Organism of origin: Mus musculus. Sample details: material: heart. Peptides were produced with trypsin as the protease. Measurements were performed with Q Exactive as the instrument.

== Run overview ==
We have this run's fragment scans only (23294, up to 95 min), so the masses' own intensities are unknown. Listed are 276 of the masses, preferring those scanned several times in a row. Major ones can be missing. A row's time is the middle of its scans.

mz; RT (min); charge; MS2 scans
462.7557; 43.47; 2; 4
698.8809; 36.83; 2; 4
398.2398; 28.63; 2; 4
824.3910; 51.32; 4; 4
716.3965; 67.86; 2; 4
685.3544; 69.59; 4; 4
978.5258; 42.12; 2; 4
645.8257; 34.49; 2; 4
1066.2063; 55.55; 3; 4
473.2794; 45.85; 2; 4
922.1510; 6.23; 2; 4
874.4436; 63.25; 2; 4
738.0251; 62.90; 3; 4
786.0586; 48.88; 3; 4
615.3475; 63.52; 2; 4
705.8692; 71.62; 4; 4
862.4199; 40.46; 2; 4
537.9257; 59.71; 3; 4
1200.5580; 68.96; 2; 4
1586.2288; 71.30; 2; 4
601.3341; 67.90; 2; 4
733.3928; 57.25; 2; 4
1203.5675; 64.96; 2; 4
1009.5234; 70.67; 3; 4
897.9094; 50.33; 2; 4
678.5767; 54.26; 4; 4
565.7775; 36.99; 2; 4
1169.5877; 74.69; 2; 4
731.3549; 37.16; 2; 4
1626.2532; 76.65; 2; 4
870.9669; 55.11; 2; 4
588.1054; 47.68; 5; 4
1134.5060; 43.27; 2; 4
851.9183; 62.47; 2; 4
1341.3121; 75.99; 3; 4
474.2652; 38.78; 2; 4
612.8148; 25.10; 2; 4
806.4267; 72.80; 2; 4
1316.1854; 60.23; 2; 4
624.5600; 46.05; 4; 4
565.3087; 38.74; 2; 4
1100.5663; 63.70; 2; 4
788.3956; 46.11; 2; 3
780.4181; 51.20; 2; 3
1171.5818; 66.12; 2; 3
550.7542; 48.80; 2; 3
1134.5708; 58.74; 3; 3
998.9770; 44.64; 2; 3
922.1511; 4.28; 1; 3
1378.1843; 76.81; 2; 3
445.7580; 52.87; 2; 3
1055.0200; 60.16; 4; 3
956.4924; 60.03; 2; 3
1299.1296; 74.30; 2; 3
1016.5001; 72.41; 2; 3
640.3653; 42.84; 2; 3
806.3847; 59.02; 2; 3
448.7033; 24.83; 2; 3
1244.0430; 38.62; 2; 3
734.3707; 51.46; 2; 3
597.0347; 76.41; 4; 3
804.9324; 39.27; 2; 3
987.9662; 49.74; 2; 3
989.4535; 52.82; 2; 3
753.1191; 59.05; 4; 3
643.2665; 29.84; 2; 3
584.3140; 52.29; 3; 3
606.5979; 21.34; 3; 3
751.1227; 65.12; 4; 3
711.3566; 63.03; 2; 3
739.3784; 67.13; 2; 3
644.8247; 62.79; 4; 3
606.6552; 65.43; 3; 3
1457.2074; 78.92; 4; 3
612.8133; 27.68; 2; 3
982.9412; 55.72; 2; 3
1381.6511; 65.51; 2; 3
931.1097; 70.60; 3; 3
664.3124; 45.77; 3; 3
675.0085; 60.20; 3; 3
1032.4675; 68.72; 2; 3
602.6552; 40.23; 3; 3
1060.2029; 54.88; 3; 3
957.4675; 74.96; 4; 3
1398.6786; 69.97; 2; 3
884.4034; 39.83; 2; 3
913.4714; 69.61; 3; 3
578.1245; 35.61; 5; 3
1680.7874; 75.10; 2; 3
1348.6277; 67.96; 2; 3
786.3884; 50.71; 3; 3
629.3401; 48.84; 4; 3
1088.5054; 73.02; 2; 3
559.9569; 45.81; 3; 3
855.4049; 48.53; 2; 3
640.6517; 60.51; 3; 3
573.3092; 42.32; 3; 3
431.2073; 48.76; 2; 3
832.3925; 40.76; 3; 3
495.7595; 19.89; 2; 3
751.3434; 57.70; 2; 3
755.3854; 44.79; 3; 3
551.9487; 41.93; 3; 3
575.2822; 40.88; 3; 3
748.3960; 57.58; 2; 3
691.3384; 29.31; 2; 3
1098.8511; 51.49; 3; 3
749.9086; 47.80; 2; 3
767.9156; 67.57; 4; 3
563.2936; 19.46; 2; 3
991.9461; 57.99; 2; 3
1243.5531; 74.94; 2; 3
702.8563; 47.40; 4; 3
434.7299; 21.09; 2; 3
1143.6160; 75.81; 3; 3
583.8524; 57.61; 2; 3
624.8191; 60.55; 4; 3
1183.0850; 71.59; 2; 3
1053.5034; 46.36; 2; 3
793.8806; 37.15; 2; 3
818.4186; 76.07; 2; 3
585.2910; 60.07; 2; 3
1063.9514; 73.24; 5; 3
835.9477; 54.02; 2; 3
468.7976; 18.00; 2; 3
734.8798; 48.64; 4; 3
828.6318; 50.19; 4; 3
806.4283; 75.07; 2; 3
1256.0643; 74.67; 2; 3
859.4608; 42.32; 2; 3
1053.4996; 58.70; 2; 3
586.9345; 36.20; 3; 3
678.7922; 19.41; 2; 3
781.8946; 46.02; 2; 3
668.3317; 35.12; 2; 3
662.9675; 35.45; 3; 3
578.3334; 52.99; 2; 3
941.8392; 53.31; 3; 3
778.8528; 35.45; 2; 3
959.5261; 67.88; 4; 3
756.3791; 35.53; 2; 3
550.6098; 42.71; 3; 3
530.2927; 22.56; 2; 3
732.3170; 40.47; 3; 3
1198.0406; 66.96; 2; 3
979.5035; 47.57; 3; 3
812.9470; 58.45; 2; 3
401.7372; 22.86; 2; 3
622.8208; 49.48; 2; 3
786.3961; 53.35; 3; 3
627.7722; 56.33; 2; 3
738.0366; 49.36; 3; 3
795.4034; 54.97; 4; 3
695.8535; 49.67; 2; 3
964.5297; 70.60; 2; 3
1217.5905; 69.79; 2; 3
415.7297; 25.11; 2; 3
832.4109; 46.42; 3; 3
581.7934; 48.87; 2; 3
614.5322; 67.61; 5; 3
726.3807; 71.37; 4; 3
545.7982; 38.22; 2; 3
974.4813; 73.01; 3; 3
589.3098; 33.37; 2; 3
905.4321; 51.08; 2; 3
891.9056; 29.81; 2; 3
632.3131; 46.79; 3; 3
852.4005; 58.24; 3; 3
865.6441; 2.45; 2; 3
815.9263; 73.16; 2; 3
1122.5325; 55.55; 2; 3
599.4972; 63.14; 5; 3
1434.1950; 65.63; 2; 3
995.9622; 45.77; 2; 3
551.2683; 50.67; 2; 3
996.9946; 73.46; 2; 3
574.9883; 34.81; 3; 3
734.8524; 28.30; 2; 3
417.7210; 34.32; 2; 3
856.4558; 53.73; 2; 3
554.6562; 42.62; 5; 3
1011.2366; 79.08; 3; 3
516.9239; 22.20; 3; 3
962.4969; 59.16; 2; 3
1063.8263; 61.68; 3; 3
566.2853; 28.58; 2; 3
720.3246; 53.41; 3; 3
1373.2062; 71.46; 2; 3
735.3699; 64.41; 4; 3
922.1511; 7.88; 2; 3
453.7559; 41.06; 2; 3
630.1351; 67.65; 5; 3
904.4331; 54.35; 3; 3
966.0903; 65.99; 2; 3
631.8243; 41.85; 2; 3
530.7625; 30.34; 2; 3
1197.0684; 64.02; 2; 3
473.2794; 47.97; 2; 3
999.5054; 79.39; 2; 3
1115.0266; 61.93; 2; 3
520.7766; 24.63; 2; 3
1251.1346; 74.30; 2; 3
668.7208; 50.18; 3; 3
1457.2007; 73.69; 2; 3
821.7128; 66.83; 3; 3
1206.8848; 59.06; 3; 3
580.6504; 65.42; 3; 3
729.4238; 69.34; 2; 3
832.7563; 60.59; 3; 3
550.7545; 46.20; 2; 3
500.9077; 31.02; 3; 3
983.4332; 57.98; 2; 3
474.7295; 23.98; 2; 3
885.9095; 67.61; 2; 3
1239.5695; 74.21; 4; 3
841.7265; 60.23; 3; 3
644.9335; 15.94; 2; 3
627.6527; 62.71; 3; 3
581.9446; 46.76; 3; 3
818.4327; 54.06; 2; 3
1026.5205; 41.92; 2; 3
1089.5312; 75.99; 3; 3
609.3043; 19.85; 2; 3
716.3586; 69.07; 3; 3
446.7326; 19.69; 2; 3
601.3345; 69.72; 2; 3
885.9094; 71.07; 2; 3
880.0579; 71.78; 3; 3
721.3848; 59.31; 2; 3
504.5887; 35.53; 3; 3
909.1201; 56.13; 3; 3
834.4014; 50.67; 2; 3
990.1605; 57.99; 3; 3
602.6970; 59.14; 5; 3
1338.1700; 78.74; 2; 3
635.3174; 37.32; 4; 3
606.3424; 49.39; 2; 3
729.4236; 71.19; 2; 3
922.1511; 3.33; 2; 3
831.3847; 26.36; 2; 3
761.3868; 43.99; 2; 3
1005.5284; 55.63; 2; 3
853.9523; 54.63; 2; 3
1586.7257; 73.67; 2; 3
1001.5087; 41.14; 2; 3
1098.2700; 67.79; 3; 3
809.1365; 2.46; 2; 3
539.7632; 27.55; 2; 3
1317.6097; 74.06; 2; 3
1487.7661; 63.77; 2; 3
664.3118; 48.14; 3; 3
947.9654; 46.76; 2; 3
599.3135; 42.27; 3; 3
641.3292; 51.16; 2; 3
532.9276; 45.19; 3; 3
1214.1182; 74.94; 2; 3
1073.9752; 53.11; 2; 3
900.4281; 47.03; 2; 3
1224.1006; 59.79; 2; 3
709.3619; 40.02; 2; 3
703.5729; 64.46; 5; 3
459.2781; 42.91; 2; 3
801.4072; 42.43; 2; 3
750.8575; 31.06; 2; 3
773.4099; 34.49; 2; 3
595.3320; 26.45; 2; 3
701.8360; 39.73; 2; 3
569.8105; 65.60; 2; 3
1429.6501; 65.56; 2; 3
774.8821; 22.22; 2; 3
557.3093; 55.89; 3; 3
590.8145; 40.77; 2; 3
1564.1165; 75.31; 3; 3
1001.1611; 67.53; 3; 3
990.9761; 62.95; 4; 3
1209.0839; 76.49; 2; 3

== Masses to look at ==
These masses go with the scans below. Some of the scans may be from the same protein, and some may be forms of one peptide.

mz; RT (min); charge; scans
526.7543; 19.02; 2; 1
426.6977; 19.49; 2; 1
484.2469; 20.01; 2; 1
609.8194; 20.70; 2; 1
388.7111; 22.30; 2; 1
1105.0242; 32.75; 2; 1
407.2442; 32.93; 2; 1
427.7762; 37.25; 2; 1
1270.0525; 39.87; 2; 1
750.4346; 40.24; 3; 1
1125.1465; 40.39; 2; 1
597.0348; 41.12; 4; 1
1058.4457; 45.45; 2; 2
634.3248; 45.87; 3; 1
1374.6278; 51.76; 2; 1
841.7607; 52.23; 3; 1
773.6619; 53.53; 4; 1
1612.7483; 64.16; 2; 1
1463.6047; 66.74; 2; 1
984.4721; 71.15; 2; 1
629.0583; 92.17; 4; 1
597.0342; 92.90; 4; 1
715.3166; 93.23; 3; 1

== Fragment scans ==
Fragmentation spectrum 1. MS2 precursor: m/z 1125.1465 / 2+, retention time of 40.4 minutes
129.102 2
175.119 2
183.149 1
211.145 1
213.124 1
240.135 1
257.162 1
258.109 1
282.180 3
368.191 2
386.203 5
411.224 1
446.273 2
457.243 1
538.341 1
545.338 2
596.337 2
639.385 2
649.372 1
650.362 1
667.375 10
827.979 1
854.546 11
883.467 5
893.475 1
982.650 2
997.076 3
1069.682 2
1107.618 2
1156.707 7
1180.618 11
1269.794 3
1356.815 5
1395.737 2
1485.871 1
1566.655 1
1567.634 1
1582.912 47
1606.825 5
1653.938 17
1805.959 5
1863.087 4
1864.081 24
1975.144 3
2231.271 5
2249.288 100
Leading candidate: KQEPIAPESISSKPVIVTGLR - 99%
Protein: Titin (Ttn, A2ASS6)
Ions assigned:
y1	175.119
int PI-CO	183.149
int PI	211.145
b2-NH3	240.135
b2	257.162
int QE	258.109
int PIA	282.180
b3-H2O	368.191
b3	386.203
int EPIA	411.224
y4	446.273
y5	545.338
b5	596.337
a6	639.385
b6-H2O	649.372
b6-NH3	650.362
b6	667.375
y8	854.546
b8	893.475
y9	982.650
y19++	997.076
y10	1069.682
y11	1156.707
b11	1180.618
y12	1269.794
y13	1356.815
b13	1395.737
y14	1485.871
y15	1582.912
y16	1653.938
y18	1864.081
y19-H2O	1975.144
parent	2249.288

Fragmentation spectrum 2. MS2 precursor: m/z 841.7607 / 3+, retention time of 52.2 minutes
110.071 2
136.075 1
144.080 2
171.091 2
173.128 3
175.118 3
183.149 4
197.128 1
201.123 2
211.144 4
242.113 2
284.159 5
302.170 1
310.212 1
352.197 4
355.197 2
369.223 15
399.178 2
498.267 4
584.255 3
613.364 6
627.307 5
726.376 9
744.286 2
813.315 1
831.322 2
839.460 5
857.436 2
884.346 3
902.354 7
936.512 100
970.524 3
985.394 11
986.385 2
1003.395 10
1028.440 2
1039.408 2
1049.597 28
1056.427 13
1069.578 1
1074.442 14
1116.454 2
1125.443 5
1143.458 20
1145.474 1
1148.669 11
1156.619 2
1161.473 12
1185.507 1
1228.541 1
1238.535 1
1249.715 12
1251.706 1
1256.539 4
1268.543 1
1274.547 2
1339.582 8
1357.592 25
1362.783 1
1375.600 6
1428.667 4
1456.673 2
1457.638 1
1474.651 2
Leading candidate: NFHGQC(+57.02)SATASLTVLPLVEEPPR - 99%
Protein: Titin (Ttn, A2ASS6)
Ions assigned:
Imm-H	110.071
int SL-CO	173.128
y1	175.118
int LP-CO	183.149
int SL	201.123
int LP	211.144
int SLT-H2O	284.159
int SLT	302.170
int VLP	310.212
y3-NH3	352.197
y3	369.223
b3	399.178
y4	498.267
b5	584.255
y5	627.307
y6	726.376
b6	744.286
b7-H2O	813.315
b7	831.322
y7	839.460
b8-H2O	884.346
b8	902.354
y8	936.512
b9-H2O	985.394
b9-NH3	986.385
b9	1003.395
y9	1049.597
b10-H2O	1056.427
b10	1074.442
b11-H2O	1143.458
y10	1148.669
b11	1161.473
y11	1249.715
b12-H2O	1256.539
b12	1274.547
b13-H2O	1357.592
y12	1362.783
b13	1375.600
b14-H2O	1456.673
b14-NH3	1457.638
b14	1474.651

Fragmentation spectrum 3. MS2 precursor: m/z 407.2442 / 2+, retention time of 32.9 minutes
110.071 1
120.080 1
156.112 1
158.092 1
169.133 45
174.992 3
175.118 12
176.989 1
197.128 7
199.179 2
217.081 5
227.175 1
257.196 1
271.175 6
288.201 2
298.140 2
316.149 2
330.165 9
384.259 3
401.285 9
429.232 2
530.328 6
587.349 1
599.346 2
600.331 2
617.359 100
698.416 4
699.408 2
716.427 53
Leading candidate: PVSELIR - 99%
Protein: Titin (Ttn, A2ASS6)
Ions assigned:
y1-NH3	158.092
a2	169.133
y1	175.118
b2	197.128
int LI-CO	199.179
int SE	217.081
int LI	227.175
y2-NH3	271.175
y2	288.201
int VSE-H2O	298.140
int VSE	316.149
int SEL	330.165
y3-NH3	384.259
y3	401.285
int VSEL	429.232
y4	530.328
y5-H2O	599.346
y5-NH3	600.331
y5	617.359
y6-H2O	698.416
y6-NH3	699.408
y6	716.427

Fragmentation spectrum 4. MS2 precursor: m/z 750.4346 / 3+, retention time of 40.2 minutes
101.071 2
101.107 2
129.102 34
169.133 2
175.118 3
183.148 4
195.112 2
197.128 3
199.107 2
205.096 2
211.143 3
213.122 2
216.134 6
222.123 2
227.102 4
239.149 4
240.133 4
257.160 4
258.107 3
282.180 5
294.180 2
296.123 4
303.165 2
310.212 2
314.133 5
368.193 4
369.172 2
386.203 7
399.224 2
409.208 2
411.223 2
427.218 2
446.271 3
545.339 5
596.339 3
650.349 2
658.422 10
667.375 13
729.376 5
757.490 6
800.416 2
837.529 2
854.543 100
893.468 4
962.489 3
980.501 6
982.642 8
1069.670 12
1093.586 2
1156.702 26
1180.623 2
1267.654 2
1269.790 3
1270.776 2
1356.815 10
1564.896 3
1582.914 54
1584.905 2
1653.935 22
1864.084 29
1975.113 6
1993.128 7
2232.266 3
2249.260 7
The same neutral mass as scan 1, at another charge and at about the same time. Shared peaks include scan 1's y9, y10, y11, y12, y13, y15, y16 and y18.
Leading candidate: KQEPIAPESISSKPVIVTGLR - 99%
Protein: Titin (Ttn, A2ASS6)
Ions assigned:
Imm-Q	101.071
a1	101.107
int PV-CO	169.133
y1	175.118
int PI-CO	183.148
int PV	197.128
int EP-CO	199.107
int PI	211.143
int SK	216.134
int EP	227.102
b2-H2O	239.149
b2-NH3	240.133
b2	257.160
int QE	258.107
int PIA	282.180
int PES-H2O	296.123
int SSK	303.165
int PVI	310.212
int PES	314.133
b3-H2O	368.193
b3-NH3	369.172
b3	386.203
int EPIA	411.223
int PESI	427.218
y4	446.271
y5	545.339
b5	596.339
b6-NH3	650.349
y6	658.422
b6	667.375
y7	757.490
y8	854.543
b8	893.468
b9-H2O	962.489
b9	980.501
y9	982.642
y10	1069.670
b10	1093.586
y11	1156.702
b11	1180.623
b12	1267.654
y12	1269.790
y13	1356.815
y15-H2O	1564.896
y15	1582.914
y16	1653.935
y18	1864.084
y19-H2O	1975.113
y19	1993.128

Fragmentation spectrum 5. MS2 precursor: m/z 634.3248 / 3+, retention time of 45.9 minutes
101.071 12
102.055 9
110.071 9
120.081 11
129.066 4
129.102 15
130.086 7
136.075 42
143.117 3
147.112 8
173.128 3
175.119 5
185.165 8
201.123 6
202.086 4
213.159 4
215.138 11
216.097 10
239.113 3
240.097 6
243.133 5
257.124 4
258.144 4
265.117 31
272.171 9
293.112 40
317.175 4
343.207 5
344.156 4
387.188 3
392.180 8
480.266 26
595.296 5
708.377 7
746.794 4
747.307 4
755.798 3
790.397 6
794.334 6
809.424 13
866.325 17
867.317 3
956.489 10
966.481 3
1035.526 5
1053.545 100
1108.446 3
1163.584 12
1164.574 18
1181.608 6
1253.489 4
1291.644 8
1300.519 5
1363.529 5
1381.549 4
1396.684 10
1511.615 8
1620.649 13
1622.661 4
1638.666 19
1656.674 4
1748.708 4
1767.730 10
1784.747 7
Leading candidate: YEVLSQQPFTLDHAPR - 99%
Protein: Titin (Ttn, A2ASS6)
Ions assigned:
Imm-Q	101.071
Imm-E	102.055
Imm-H	110.071
Imm-F	120.081
Imm-Y	136.075
int LS-CO	173.128
y1	175.119
int VL-CO	185.165
int LS	201.123
int VL	213.159
int TL	215.138
int SQ	216.097
int QQ	257.124
a2	265.117
y2	272.171
b2	293.112
y3	343.207
int SQQ	344.156
b3	392.180
y4	480.266
y5	595.296
y6	708.377
y7	809.424
y8	956.489
y9-H2O	1035.526
y9	1053.545
y10-H2O	1163.584
y10-NH3	1164.574
y10	1181.608
y11-H2O	1291.644
y12	1396.684

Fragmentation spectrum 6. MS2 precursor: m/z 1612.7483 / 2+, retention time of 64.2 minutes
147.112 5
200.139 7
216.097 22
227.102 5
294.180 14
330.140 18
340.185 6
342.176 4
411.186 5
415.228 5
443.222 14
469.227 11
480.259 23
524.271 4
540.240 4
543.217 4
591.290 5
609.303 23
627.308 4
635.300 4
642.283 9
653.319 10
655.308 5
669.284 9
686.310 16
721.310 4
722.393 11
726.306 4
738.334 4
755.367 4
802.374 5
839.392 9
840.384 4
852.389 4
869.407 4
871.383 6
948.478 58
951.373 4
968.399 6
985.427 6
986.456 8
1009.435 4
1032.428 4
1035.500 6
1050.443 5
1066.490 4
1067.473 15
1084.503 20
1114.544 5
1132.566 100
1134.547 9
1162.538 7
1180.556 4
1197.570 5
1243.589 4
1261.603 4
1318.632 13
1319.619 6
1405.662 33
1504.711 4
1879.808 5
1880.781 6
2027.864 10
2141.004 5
Leading candidate: SQNINEGQNVLFSC(+57.02)EVSGEPSPEIEWFK - 99%
Protein: Titin (Ttn, A2ASS6)
Ions assigned:
y1	147.112
b2	216.097
int EP	227.102
y2	294.180
b3	330.140
int PEI	340.185
int NIN	342.176
int EPSP	411.186
a4	415.228
b4	443.222
int PEIE	469.227
y3	480.259
int PSPEI	524.271
b5-NH3	540.240
y4-H2O	591.290
y4	609.303
int PEIEW	655.308
b6-NH3	669.284
b6	686.310
y5	722.393
b7-NH3	726.306
int PEIEWF	802.374
b8	871.383
y7	948.478
b9-NH3	968.399
b9	985.427
y8	1035.500
b10-H2O	1066.490
b10-NH3	1067.473
b10	1084.503
y9-H2O	1114.544
y9	1132.566
b11-NH3	1180.556
b11	1197.570
y10-H2O	1243.589
y10	1261.603
y11	1318.632
y12	1405.662
y13	1504.711
y18	2141.004

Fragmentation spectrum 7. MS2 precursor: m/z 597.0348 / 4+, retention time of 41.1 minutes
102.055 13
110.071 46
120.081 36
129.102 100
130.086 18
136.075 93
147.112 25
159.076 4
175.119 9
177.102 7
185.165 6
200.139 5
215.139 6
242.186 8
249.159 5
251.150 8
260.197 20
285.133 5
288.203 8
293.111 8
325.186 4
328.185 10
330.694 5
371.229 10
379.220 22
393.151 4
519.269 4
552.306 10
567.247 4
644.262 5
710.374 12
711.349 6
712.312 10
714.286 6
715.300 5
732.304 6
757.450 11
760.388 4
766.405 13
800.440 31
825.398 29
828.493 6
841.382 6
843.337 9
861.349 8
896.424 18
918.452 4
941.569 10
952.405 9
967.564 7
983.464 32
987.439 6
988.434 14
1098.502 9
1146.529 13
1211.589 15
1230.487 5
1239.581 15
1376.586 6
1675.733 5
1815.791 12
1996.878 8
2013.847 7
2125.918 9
Leading candidate: LKEN(+0.98)GHFQFHYSADGTYELK - 95%
Protein: Titin (Ttn, A2ASS6)
Ions assigned:
Imm-E	102.055
Imm-H	110.071
Imm-F	120.081
y1-H2O	129.102
y1-NH3	130.086
Imm-Y	136.075
y1	147.112
int SA	159.076
b2	242.186
y2	260.197
int HF	285.133
int YE	293.111
b3	371.229
y4	552.306
y6	710.374
y7	825.398
y8	896.424
y9	983.464
y10	1146.529
a10	1211.589
b10	1239.581
b14	1675.733
b16-H2O	1815.791
b17	1996.878
b18	2125.918

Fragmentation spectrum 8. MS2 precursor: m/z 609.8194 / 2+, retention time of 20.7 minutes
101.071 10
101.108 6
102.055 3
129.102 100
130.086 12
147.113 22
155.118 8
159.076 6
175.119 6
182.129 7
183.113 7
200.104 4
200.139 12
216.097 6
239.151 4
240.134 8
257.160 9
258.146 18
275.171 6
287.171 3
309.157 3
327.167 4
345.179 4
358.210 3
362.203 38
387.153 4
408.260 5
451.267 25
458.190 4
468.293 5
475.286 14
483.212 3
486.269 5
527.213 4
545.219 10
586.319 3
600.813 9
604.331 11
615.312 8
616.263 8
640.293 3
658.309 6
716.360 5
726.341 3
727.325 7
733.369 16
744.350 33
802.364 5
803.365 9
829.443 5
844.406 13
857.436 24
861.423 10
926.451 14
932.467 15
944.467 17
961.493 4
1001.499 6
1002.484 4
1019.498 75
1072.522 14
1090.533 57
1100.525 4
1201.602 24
Leading candidate: KASAQEEISQK - 99%
Protein: Titin (Ttn, A2ASS6)
Ions assigned:
Imm-Q	101.071
a1	101.108
Imm-E	102.055
y1-H2O	129.102
y1-NH3	130.086
y1	147.113
int AS	159.076
b2-H2O	182.129
b2-NH3	183.113
int AQ	200.104
b2	200.139
int SQ	216.097
y2-H2O	257.160
y2-NH3	258.146
y2	275.171
b3	287.171
y3-NH3	345.179
b4	358.210
y3	362.203
int QEE	387.153
int AQEE	458.190
y4	475.286
b5	486.269
y5-H2O	586.319
parent-H2O++	600.813
y5	604.331
b6	615.312
a7	716.360
b7-H2O	726.341
b7-NH3	727.325
y6	733.369
b7	744.350
a8	829.443
y7-NH3	844.406
b8	857.436
y7	861.423
b9-H2O	926.451
y8	932.467
b9	944.467
y9	1019.498
b10	1072.522
y10	1090.533

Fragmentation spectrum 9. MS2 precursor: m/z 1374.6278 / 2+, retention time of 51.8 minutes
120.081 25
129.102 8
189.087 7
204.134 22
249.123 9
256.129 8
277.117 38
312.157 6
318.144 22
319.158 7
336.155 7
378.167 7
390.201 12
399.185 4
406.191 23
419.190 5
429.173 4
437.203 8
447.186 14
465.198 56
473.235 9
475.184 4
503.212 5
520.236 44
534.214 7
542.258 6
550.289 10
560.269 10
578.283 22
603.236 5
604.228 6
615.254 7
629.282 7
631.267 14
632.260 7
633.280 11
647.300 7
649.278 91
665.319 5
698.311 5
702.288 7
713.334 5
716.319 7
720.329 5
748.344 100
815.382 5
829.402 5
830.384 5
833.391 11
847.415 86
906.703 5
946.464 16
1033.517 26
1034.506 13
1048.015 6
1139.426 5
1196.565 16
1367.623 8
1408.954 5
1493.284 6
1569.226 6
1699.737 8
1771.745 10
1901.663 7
Leading candidate: STFEISSVQASDEGNYSVVVENSDGK - 99%
Protein: Titin (Ttn, A2ASS6)
Ions assigned:
Imm-F	120.081
y1-H2O	129.102
b2	189.087
y2	204.134
int TF	249.123
int FE	277.117
b3-H2O	318.144
y3	319.158
b3	336.155
int TFE	378.167
int FEI	390.201
y4	406.191
a4	437.203
b4-H2O	447.186
b4	465.198
y5-NH3	503.212
y5	520.236
a5	550.289
b5-H2O	560.269
b5	578.283
y6-H2O	631.267
y6-NH3	632.260
b6-H2O	647.300
y6	649.278
b6	665.319
y7	748.344
y8-H2O	829.402
y8-NH3	830.384
b8-H2O	833.391
y8	847.415
y10	1033.517
y11	1196.565
y13	1367.623

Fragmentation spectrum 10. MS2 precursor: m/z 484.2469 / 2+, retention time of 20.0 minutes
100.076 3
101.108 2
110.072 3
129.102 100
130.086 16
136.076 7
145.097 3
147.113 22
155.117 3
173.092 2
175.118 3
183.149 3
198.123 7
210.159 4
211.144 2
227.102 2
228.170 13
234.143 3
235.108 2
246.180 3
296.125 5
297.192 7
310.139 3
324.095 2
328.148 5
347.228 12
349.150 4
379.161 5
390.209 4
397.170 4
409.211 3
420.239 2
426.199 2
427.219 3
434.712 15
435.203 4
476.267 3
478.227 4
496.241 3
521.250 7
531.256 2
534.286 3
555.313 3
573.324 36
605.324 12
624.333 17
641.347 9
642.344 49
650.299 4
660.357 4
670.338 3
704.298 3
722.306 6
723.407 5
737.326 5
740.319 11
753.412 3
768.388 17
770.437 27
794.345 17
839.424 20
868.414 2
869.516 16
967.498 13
Leading candidate: VKS(+79.97)PETVK - 99%
Protein: Titin (Ttn, A2ASS6)
Ions assigned:
Imm-K	101.108
y1-H2O	129.102
y1-NH3	130.086
y1	147.113
b2-H2O	210.159
b2-NH3	211.144
int PE	227.102
b2	228.170
y2	246.180
b3-H3PO4	297.192
int PET-H2O	310.139
int PET	328.148
y3	347.228
y7-NH3++	426.199
int PETV	427.219
y7++	434.712
y4	476.267
y5-H2O	555.313
y5	573.324
b6-H3PO4	624.333
y6-H3PO4	642.344
b6-H2O	704.298
b6	722.306
b7-H3PO4	723.407
y6	740.319
y7-H3PO4	770.437
y7	868.414

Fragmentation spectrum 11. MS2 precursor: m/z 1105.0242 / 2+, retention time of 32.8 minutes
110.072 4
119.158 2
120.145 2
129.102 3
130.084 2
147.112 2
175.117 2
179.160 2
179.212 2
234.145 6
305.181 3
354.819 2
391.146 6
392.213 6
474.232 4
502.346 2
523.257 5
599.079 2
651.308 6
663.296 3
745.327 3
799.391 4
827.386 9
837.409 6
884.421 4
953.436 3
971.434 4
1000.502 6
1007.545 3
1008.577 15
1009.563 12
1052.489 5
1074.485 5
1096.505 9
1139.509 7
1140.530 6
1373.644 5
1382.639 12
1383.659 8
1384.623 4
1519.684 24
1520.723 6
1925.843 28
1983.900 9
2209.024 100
Leading candidate: TSSDVSLHGSVSSQSVQMSASK - 99%
Protein: Titin (Ttn, A2ASS6)
Ions assigned:
Imm-H	110.072
y1-H2O	129.102
y1-NH3	130.084
y1	147.112
y2	234.145
y3	305.181
b4	391.146
y4	392.213
y5	523.257
y6	651.308
a8	799.391
b8	827.386
y8	837.409
b9	884.421
b10-H2O	953.436
b10	971.434
y10	1052.489
parent-NH3++	1096.505
y14	1382.639
parent	2209.024

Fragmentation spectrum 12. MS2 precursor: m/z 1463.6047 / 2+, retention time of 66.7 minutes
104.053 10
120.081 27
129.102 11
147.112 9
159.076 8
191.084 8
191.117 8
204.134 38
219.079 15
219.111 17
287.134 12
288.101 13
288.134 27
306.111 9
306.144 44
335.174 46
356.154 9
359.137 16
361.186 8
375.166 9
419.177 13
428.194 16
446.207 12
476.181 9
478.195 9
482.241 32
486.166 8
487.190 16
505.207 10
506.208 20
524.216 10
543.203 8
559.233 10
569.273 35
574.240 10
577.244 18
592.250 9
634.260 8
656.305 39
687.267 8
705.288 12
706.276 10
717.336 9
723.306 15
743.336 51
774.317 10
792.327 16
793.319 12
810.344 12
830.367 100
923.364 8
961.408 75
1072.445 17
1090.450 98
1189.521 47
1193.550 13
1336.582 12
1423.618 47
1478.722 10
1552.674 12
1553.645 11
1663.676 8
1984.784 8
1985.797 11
Leading candidate: FASMSAQSMSSMQESFVEMSSSSFMGK - 99%
Protein: Titin (Ttn, A2ASS6)
Ions assigned:
Imm-M	104.053
Imm-F	120.081
y1-H2O	129.102
y1	147.112
int AS	159.076
int SM-CO	191.084
a2	191.117
y2	204.134
int SM	219.079
b2	219.111
int SAQ	287.134
int SMS-H2O	288.101
b3-H2O	288.134
int SMS	306.111
b3	306.144
y3	335.174
b4-H2O	419.177
int SMQE	476.181
y4	482.241
b5-H2O	506.208
b5	524.216
y5	569.273
b6-H2O	577.244
y6	656.305
b7	723.306
y7	743.336
b8-H2O	792.327
b8-NH3	793.319
b8	810.344
y8	830.367
b9-H2O	923.364
y9	961.408
y10-H2O	1072.445
y10	1090.450
y11	1189.521
y12	1336.582
y13	1423.618

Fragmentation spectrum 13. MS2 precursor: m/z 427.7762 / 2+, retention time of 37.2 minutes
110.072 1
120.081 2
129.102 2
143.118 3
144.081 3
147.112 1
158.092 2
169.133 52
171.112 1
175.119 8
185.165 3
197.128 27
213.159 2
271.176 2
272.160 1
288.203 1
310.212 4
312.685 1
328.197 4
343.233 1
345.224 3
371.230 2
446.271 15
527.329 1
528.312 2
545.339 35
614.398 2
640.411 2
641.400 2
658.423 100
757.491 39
Relative to scan 1, this peptide measures about 1394.74 Da lighter. The peaks in common include scan 1's y1, y4 and y5.
Leading candidate: PVIVTGLR - 99%
Protein: Titin (Ttn, A2ASS6) (or a close relative)
Ions assigned:
int GL-CO	143.118
y1-NH3	158.092
a2	169.133
int GL	171.112
y1	175.119
int VI-CO	185.165
b2	197.128
int VI	213.159
y2-NH3	271.176
int TGL	272.160
y2	288.203
b3	310.212
y3-NH3	328.197
y3	345.224
int IVTG	371.230
y4	446.271
y5-H2O	527.329
y5-NH3	528.312
y5	545.339
y6-H2O	640.411
y6-NH3	641.400
y6	658.423
y7	757.491

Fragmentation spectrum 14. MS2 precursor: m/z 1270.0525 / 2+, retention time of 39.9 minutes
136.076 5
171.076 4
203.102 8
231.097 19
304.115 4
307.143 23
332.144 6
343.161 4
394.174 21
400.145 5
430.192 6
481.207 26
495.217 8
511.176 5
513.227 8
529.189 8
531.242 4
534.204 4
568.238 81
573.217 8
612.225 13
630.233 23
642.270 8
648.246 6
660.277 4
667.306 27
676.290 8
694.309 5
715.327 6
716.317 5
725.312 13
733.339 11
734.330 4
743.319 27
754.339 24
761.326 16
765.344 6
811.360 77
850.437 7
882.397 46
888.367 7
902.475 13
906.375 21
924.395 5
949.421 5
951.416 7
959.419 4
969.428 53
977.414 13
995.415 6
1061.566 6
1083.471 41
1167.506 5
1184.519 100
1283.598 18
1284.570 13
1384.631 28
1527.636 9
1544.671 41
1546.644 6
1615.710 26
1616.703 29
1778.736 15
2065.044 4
Leading candidate: TETSDGGLYAC(+57.02)TVTNSAGSVSSSC(+57.02)K - 99%
Protein: Titin (Ttn, A2ASS6)
Ions assigned:
Imm-Y	136.076
a2	203.102
b2	231.097
int TSD	304.115
y2	307.143
b3	332.144
int DGGL	343.161
y3	394.174
y4	481.207
b5	534.204
y5	568.238
b6-H2O	573.217
b7-H2O	630.233
b7	648.246
y6	667.306
a8	733.339
b8-H2O	743.319
y7	754.339
b8	761.326
y8	811.360
y9	882.397
b9-H2O	906.375
b9	924.395
y10-H2O	951.416
y10	969.428
b10-H2O	977.414
y11	1083.471
y12	1184.519
y13	1283.598
y14	1384.631
y15-NH3	1527.636
y15	1544.671
y16	1615.710
y16 13C	1616.703

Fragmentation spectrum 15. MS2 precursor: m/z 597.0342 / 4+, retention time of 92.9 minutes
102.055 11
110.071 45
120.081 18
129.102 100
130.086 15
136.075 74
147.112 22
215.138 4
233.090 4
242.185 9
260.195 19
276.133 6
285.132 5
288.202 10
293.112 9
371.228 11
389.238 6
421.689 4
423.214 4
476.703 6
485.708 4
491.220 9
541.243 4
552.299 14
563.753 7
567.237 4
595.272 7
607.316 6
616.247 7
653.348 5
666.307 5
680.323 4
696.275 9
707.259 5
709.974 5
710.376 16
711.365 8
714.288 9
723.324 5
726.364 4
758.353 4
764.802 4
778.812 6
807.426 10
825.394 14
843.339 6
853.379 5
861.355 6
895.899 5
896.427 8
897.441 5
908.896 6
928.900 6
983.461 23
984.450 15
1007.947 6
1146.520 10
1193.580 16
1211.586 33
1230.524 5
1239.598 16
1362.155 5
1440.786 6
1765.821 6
Same precursor as scan 7, but 52 min later. Recurring here: that scan's y1, y2, y4, y6, y7, y8, y9 and y10.
Leading candidate: LKEN(+0.98)GHFQFHYSADGTYELK - 95%
Protein: Titin (Ttn, A2ASS6)
Ions assigned:
Imm-E	102.055
Imm-H	110.071
Imm-F	120.081
y1-H2O	129.102
y1-NH3	130.086
Imm-Y	136.075
y1	147.112
b2	242.185
y2	260.195
int FQ	276.133
int HF	285.132
int YE	293.112
b3	371.228
y3	389.238
y4	552.299
y5	653.348
b17+++	666.307
b6	680.323
y6	710.376
y7	825.394
y14++	853.379
y8	896.427
b16-NH3++	908.896
y9	983.461
y17++	1007.947
y10	1146.520
a10	1211.586
b10	1239.598

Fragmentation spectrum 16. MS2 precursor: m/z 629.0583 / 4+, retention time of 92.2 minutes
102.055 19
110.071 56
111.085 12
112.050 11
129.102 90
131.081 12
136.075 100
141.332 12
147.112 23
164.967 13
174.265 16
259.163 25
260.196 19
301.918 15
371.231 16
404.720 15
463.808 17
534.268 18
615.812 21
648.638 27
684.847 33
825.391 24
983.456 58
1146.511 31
Relative to scan 7, the neutral mass is about 128.09 Da heavier. Shared peaks include that scan's y1, y2, y7, y9 and y10.
Leading candidate: KLKEN(+0.98)GHFQFHYSADGTYELK - 90%
Protein: Titin (Ttn, A2ASS6)
Ions assigned:
Imm-E	102.055
Imm-H	110.071
y1-H2O	129.102
Imm-Y	136.075
y1	147.112
y2	260.196
y3-H2O	371.231
b7++	404.720
b10++	615.812
y7	825.391
y9	983.456
y10	1146.511

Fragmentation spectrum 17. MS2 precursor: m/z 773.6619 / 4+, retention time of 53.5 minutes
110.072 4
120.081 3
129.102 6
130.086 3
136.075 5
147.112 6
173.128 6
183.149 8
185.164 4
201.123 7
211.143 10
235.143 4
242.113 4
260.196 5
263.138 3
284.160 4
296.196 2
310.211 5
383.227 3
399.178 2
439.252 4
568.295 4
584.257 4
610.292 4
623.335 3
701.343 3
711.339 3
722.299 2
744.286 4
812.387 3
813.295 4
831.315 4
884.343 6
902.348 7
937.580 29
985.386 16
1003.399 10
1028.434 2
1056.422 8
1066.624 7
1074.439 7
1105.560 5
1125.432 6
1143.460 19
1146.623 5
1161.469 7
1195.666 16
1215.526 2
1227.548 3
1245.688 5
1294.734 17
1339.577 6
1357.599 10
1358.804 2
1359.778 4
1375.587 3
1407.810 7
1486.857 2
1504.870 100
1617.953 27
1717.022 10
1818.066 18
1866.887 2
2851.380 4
Compared with scan 2, the neutral mass is about 568.36 Da heavier. Shared peaks include that scan's b5, b6, b7, b8, b9, b10, b11 and b13. Shifted by that mass: that scan's y3 to 937.580 (y8 here), y4 to 1066.624 (y9 here), y5 to 1195.666 (y10 here), y6 to 1294.734 (y11 here), y7 to 1407.810 (y12 here).
Leading candidate: NFHGQC(+57.02)SATASLTVLPLVEEPPREVVLK - 99%
Protein: Titin (Ttn, A2ASS6)
Ions assigned:
Imm-H	110.072
Imm-F	120.081
y1-H2O	129.102
y1-NH3	130.086
y1	147.112
int SL-CO	173.128
int LP-CO	183.149
int SL	201.123
int LP	211.143
y2	260.196
int VLP	310.211
b3	399.178
int PLVE	439.252
int PLVEE	568.295
b5	584.257
b6	744.286
b7	831.315
b8-H2O	884.343
b8	902.348
y8	937.580
b9-H2O	985.386
b9	1003.399
b10-H2O	1056.422
y9	1066.624
b10	1074.439
b11-H2O	1143.460
b11	1161.469
y10	1195.666
y23-H2O++	1245.688
y11	1294.734
b13-H2O	1357.599
b13	1375.587
y12	1407.810
y13-H2O	1486.857
y13	1504.870
y14	1617.953
y15	1717.022
y16	1818.066

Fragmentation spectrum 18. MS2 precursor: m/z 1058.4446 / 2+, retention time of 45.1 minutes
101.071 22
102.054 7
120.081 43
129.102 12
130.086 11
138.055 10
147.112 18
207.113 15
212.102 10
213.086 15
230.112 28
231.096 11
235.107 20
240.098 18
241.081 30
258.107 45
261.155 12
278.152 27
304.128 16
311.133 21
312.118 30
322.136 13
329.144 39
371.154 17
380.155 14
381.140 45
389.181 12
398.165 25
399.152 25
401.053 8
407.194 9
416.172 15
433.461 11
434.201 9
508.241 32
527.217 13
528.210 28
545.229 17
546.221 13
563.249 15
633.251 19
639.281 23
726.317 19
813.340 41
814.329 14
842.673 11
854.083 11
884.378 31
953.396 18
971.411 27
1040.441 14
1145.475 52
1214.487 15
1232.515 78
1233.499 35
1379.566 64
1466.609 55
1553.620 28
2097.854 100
Leading candidate: QEASFSSFSSSSASSMTEMK - 99%
Protein: Titin (Ttn, A2ASS6)
Ions assigned:
a1	101.071
Imm-E	102.054
Imm-F	120.081
y1-H2O	129.102
y1-NH3	130.086
y1	147.112
int SF-CO	207.113
int TE-H2O	213.086
a2	230.112
int TE	231.096
int SF	235.107
b2-H2O	240.098
b2-NH3	241.081
b2	258.107
y2	278.152
int SFS-H2O	304.128
b3-H2O	311.133
b3-NH3	312.118
int SFS	322.136
b3	329.144
y3-H2O	389.181
b4-H2O	398.165
b4-NH3	399.152
y3	407.194
b4	416.172
y4	508.241
b5-H2O	545.229
b5-NH3	546.221
b5	563.249
b6-NH3	633.251
y5	639.281
y6	726.317
y7	813.340
b8	884.378
b9-H2O	953.396
b9	971.411
b10-H2O	1040.441
b11	1145.475
b12-H2O	1214.487
b12	1232.515
y13	1379.566
y14	1466.609
y15	1553.620

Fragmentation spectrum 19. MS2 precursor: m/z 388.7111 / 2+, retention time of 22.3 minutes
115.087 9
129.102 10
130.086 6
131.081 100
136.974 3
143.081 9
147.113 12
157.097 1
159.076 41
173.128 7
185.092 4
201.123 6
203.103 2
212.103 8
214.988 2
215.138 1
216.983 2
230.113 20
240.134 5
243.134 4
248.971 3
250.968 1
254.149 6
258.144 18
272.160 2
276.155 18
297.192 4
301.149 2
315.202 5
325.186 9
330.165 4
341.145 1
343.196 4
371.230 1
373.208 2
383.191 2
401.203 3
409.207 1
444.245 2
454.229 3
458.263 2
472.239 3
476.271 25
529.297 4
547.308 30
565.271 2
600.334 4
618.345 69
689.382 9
Leading candidate: SAAASLEK - 99%
Protein: Titin (Ttn, A2ASS6)
Ions assigned:
int AA-CO	115.087
y1-H2O	129.102
y1-NH3	130.086
a2	131.081
int AA	143.081
y1	147.113
b2	159.076
int SL-CO	173.128
int SL	201.123
b3-H2O	212.103
int LE-CO	215.138
b3	230.113
int LE	243.134
int ASL-H2O	254.149
y2-H2O	258.144
int ASL	272.160
y2	276.155
b4	301.149
int SLE	330.165
int AASL	343.196
y3-H2O	371.230
int ASLE	401.203
y4-H2O	458.263
y4	476.271
y5-H2O	529.297
y5	547.308
y6-H2O	600.334
y6	618.345
y7	689.382

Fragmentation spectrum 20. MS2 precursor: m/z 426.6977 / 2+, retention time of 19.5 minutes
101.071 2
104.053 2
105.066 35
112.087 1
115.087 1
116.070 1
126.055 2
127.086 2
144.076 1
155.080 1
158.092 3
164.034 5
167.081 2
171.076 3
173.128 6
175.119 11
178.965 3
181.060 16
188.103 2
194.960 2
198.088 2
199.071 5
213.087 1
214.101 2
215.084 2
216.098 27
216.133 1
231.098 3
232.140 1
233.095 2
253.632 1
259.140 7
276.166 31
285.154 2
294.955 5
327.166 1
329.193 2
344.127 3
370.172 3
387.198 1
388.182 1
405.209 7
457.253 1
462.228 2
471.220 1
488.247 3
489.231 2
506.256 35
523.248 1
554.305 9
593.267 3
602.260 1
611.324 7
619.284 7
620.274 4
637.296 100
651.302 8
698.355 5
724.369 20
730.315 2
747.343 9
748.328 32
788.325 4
Leading candidate: SQMTETR - 99%
Protein: Titin (Ttn, A2ASS6)
Ions assigned:
Imm-Q	101.071
Imm-M	104.053
Imm-R-NH3	112.087
y1-NH3	158.092
y1	175.119
a2	188.103
b2-H2O	198.088
b2-NH3	199.071
int TE-H2O	213.087
int MT-H2O	215.084
b2	216.098
int TE	231.098
int MT	233.095
y4++	253.632
y2-NH3	259.140
y2	276.166
y3-H2O	387.198
y3-NH3	388.182
y3	405.209
y4-H2O	488.247
y4-NH3	489.231
y4	506.256
y5-H2O	619.284
y5-NH3	620.274
y5	637.296
y6-H2O	747.343
y6-NH3	748.328

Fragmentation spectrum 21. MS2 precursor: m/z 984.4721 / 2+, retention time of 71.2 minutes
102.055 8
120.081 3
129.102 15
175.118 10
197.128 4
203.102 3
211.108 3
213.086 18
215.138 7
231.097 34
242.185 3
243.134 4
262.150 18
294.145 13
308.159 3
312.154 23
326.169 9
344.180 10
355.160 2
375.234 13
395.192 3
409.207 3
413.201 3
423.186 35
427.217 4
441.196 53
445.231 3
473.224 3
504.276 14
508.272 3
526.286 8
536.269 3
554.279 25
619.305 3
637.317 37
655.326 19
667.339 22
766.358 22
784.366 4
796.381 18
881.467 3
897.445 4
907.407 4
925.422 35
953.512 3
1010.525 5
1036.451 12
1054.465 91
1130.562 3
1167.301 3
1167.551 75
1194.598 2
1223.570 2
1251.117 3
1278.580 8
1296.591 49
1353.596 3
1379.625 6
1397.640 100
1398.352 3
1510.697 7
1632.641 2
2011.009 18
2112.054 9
Leading candidate: QVTEITEIEEEYEISR - 99%
Protein: Titin (Ttn, A2ASS6)
Ions assigned:
Imm-E	102.055
y1	175.118
int IT-H2O	197.128
int TE-CO	203.102
b2-NH3	211.108
int TE-H2O	213.086
int IT	215.138
int TE	231.097
int EI	243.134
y2	262.150
b3-NH3	312.154
int TEI-H2O	326.169
int TEI	344.180
y3	375.234
b4-NH3	441.196
int EITE	473.224
y4	504.276
b5-NH3	554.279
b6-NH3	655.326
y5	667.339
b7-NH3	784.366
y6	796.381
b8-NH3	897.445
y7-H2O	907.407
y7	925.422
y8-H2O	1036.451
y8	1054.465
y9	1167.551
y10-H2O	1278.580
y10	1296.591
y11-H2O	1379.625
y11	1397.640

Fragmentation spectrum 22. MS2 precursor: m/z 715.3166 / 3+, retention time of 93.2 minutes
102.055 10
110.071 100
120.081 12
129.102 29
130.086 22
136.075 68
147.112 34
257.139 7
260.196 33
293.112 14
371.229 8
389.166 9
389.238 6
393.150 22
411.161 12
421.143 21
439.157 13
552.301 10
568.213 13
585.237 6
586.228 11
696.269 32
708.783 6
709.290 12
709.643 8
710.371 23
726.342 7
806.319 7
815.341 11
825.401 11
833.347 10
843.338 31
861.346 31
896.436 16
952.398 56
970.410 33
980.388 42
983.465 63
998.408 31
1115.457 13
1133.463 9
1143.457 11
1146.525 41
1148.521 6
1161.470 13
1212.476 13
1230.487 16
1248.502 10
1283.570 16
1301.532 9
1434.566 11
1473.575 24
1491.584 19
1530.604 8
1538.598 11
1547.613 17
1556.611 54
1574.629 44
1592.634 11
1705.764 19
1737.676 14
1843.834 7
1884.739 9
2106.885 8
Compared with scan 15, the neutral mass is about 241.18 Da lighter. Shared peaks include that scan's y2, y3, y4, y6, y7, y8, y9 and y10. Shifted by that mass: that scan's b10 to 998.408 (b8 here).
Leading candidate: EN(+0.98)GHFQFHYSADGTYELK - 95%
Protein: Titin (Ttn, A2ASS6)
Ions assigned:
a1	102.055
Imm-H	110.071
Imm-F	120.081
y1-H2O	129.102
y1-NH3	130.086
Imm-Y	136.075
y1	147.112
y2	260.196
int YE	293.112
y3-H2O	371.229
y3	389.238
a4	411.161
b4-H2O	421.143
b4	439.157
y4	552.301
b5-H2O	568.213
b5	586.228
b6-H2O	696.269
b12-H2O++	708.783
parent-NH3+++	709.643
y6	710.371
y7	825.401
b7-H2O	843.338
b7	861.346
y8	896.436
a8	970.410
y9	983.465
b8	998.408
b9-H2O	1143.457
y10	1146.525
b9	1161.470
b10-H2O	1230.487
b10	1248.502
b11-H2O	1301.532
b12	1434.566
b13-H2O	1473.575
b13	1491.584
b14-H2O	1574.629
b14	1592.634
b15-H2O	1737.676
b16	1884.739

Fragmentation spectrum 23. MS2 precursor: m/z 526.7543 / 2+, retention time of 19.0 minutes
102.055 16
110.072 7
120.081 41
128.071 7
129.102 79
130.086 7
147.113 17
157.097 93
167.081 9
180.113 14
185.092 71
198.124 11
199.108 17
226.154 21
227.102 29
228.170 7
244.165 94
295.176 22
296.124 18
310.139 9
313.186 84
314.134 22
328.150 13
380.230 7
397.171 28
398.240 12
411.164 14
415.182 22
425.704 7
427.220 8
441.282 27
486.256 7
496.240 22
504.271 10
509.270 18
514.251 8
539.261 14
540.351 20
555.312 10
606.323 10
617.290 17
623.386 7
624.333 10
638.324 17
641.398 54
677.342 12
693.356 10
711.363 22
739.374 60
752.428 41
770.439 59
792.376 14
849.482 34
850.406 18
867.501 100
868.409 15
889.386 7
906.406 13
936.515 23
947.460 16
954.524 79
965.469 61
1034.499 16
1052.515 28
Leading candidate: SPETVKS(+79.97)PK - 99%
Protein: Titin (Ttn, A2ASS6)
Ions assigned:
Imm-E	102.055
y1-H2O	129.102
y1-NH3	130.086
y1	147.113
a2	157.097
b2-H2O	167.081
b2	185.092
int PE-CO	199.108
y2-H2O	226.154
int PE	227.102
int VK	228.170
y2	244.165
b3-H2O	296.124
int PET-H2O	310.139
y3-H3PO4	313.186
b3	314.134
int PET	328.150
b4-H2O	397.171
y3	411.164
b4	415.182
y7-H2O++	425.704
int PETV	427.220
y4-H3PO4	441.282
a5	486.256
b5-H2O	496.240
b5	514.251
y4	539.261
y5-H3PO4	540.351
int PETVK	555.312
b6-H2O	624.333
y5	638.324
y6-H3PO4	641.398
b7-H3PO4	711.363
y6	739.374
y7-H3PO4	770.439
y7-H2O	850.406
y8-H3PO4	867.501
y7	868.409
y8-H2O	947.460
y8	965.469

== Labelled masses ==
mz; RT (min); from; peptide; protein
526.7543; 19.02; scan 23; SPETVKS(+79.97)PK; Ttn
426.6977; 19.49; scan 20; SQMTETR; Ttn
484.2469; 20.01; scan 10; VKS(+79.97)PETVK; Ttn
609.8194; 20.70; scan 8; KASAQEEISQK; Ttn
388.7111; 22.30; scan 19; SAAASLEK; Ttn
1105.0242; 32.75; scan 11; TSSDVSLHGSVSSQSVQMSASK; Ttn
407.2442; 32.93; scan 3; PVSELIR; Ttn
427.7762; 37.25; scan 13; PVIVTGLR; Ttn (or a close relative)
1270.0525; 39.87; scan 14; TETSDGGLYAC(+57.02)TVTNSAGSVSSSC(+57.02)K; Ttn
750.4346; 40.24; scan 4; KQEPIAPESISSKPVIVTGLR; Ttn
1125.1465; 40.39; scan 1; KQEPIAPESISSKPVIVTGLR; Ttn
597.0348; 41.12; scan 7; LKEN(+0.98)GHFQFHYSADGTYELK; Ttn
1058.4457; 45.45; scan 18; QEASFSSFSSSSASSMTEMK; Ttn
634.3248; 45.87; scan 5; YEVLSQQPFTLDHAPR; Ttn
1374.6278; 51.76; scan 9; STFEISSVQASDEGNYSVVVENSDGK; Ttn
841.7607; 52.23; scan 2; NFHGQC(+57.02)SATASLTVLPLVEEPPR; Ttn
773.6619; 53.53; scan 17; NFHGQC(+57.02)SATASLTVLPLVEEPPREVVLK; Ttn
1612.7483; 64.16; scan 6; SQNINEGQNVLFSC(+57.02)EVSGEPSPEIEWFK; Ttn
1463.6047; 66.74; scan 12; FASMSAQSMSSMQESFVEMSSSSFMGK; Ttn
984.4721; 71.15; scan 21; QVTEITEIEEEYEISR; Ttn
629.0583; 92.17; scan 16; KLKEN(+0.98)GHFQFHYSADGTYELK; Ttn
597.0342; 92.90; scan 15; LKEN(+0.98)GHFQFHYSADGTYELK; Ttn
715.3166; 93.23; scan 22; EN(+0.98)GHFQFHYSADGTYELK; Ttn

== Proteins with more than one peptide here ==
- Scans 1, 2, 3, 4, 5, 6, 7, 8, 9, 10, 11, 12, 13, 14, 15, 16, 17, 18, 19, 20, 21, 22 and 23: 21 peptides of Titin (Ttn, A2ASS6). These scans cover residues 34029-34044, 34074-34080, 34149-34164, 34305-34311, 34405-34430, 34462-34472, 34546-34566, 34628-34648, 34703-34727, 34754-34764, 34800-34807, 34931-34958 and 34999-35095 of its 35213 residues. 1 of the peptides could also come from a close relative.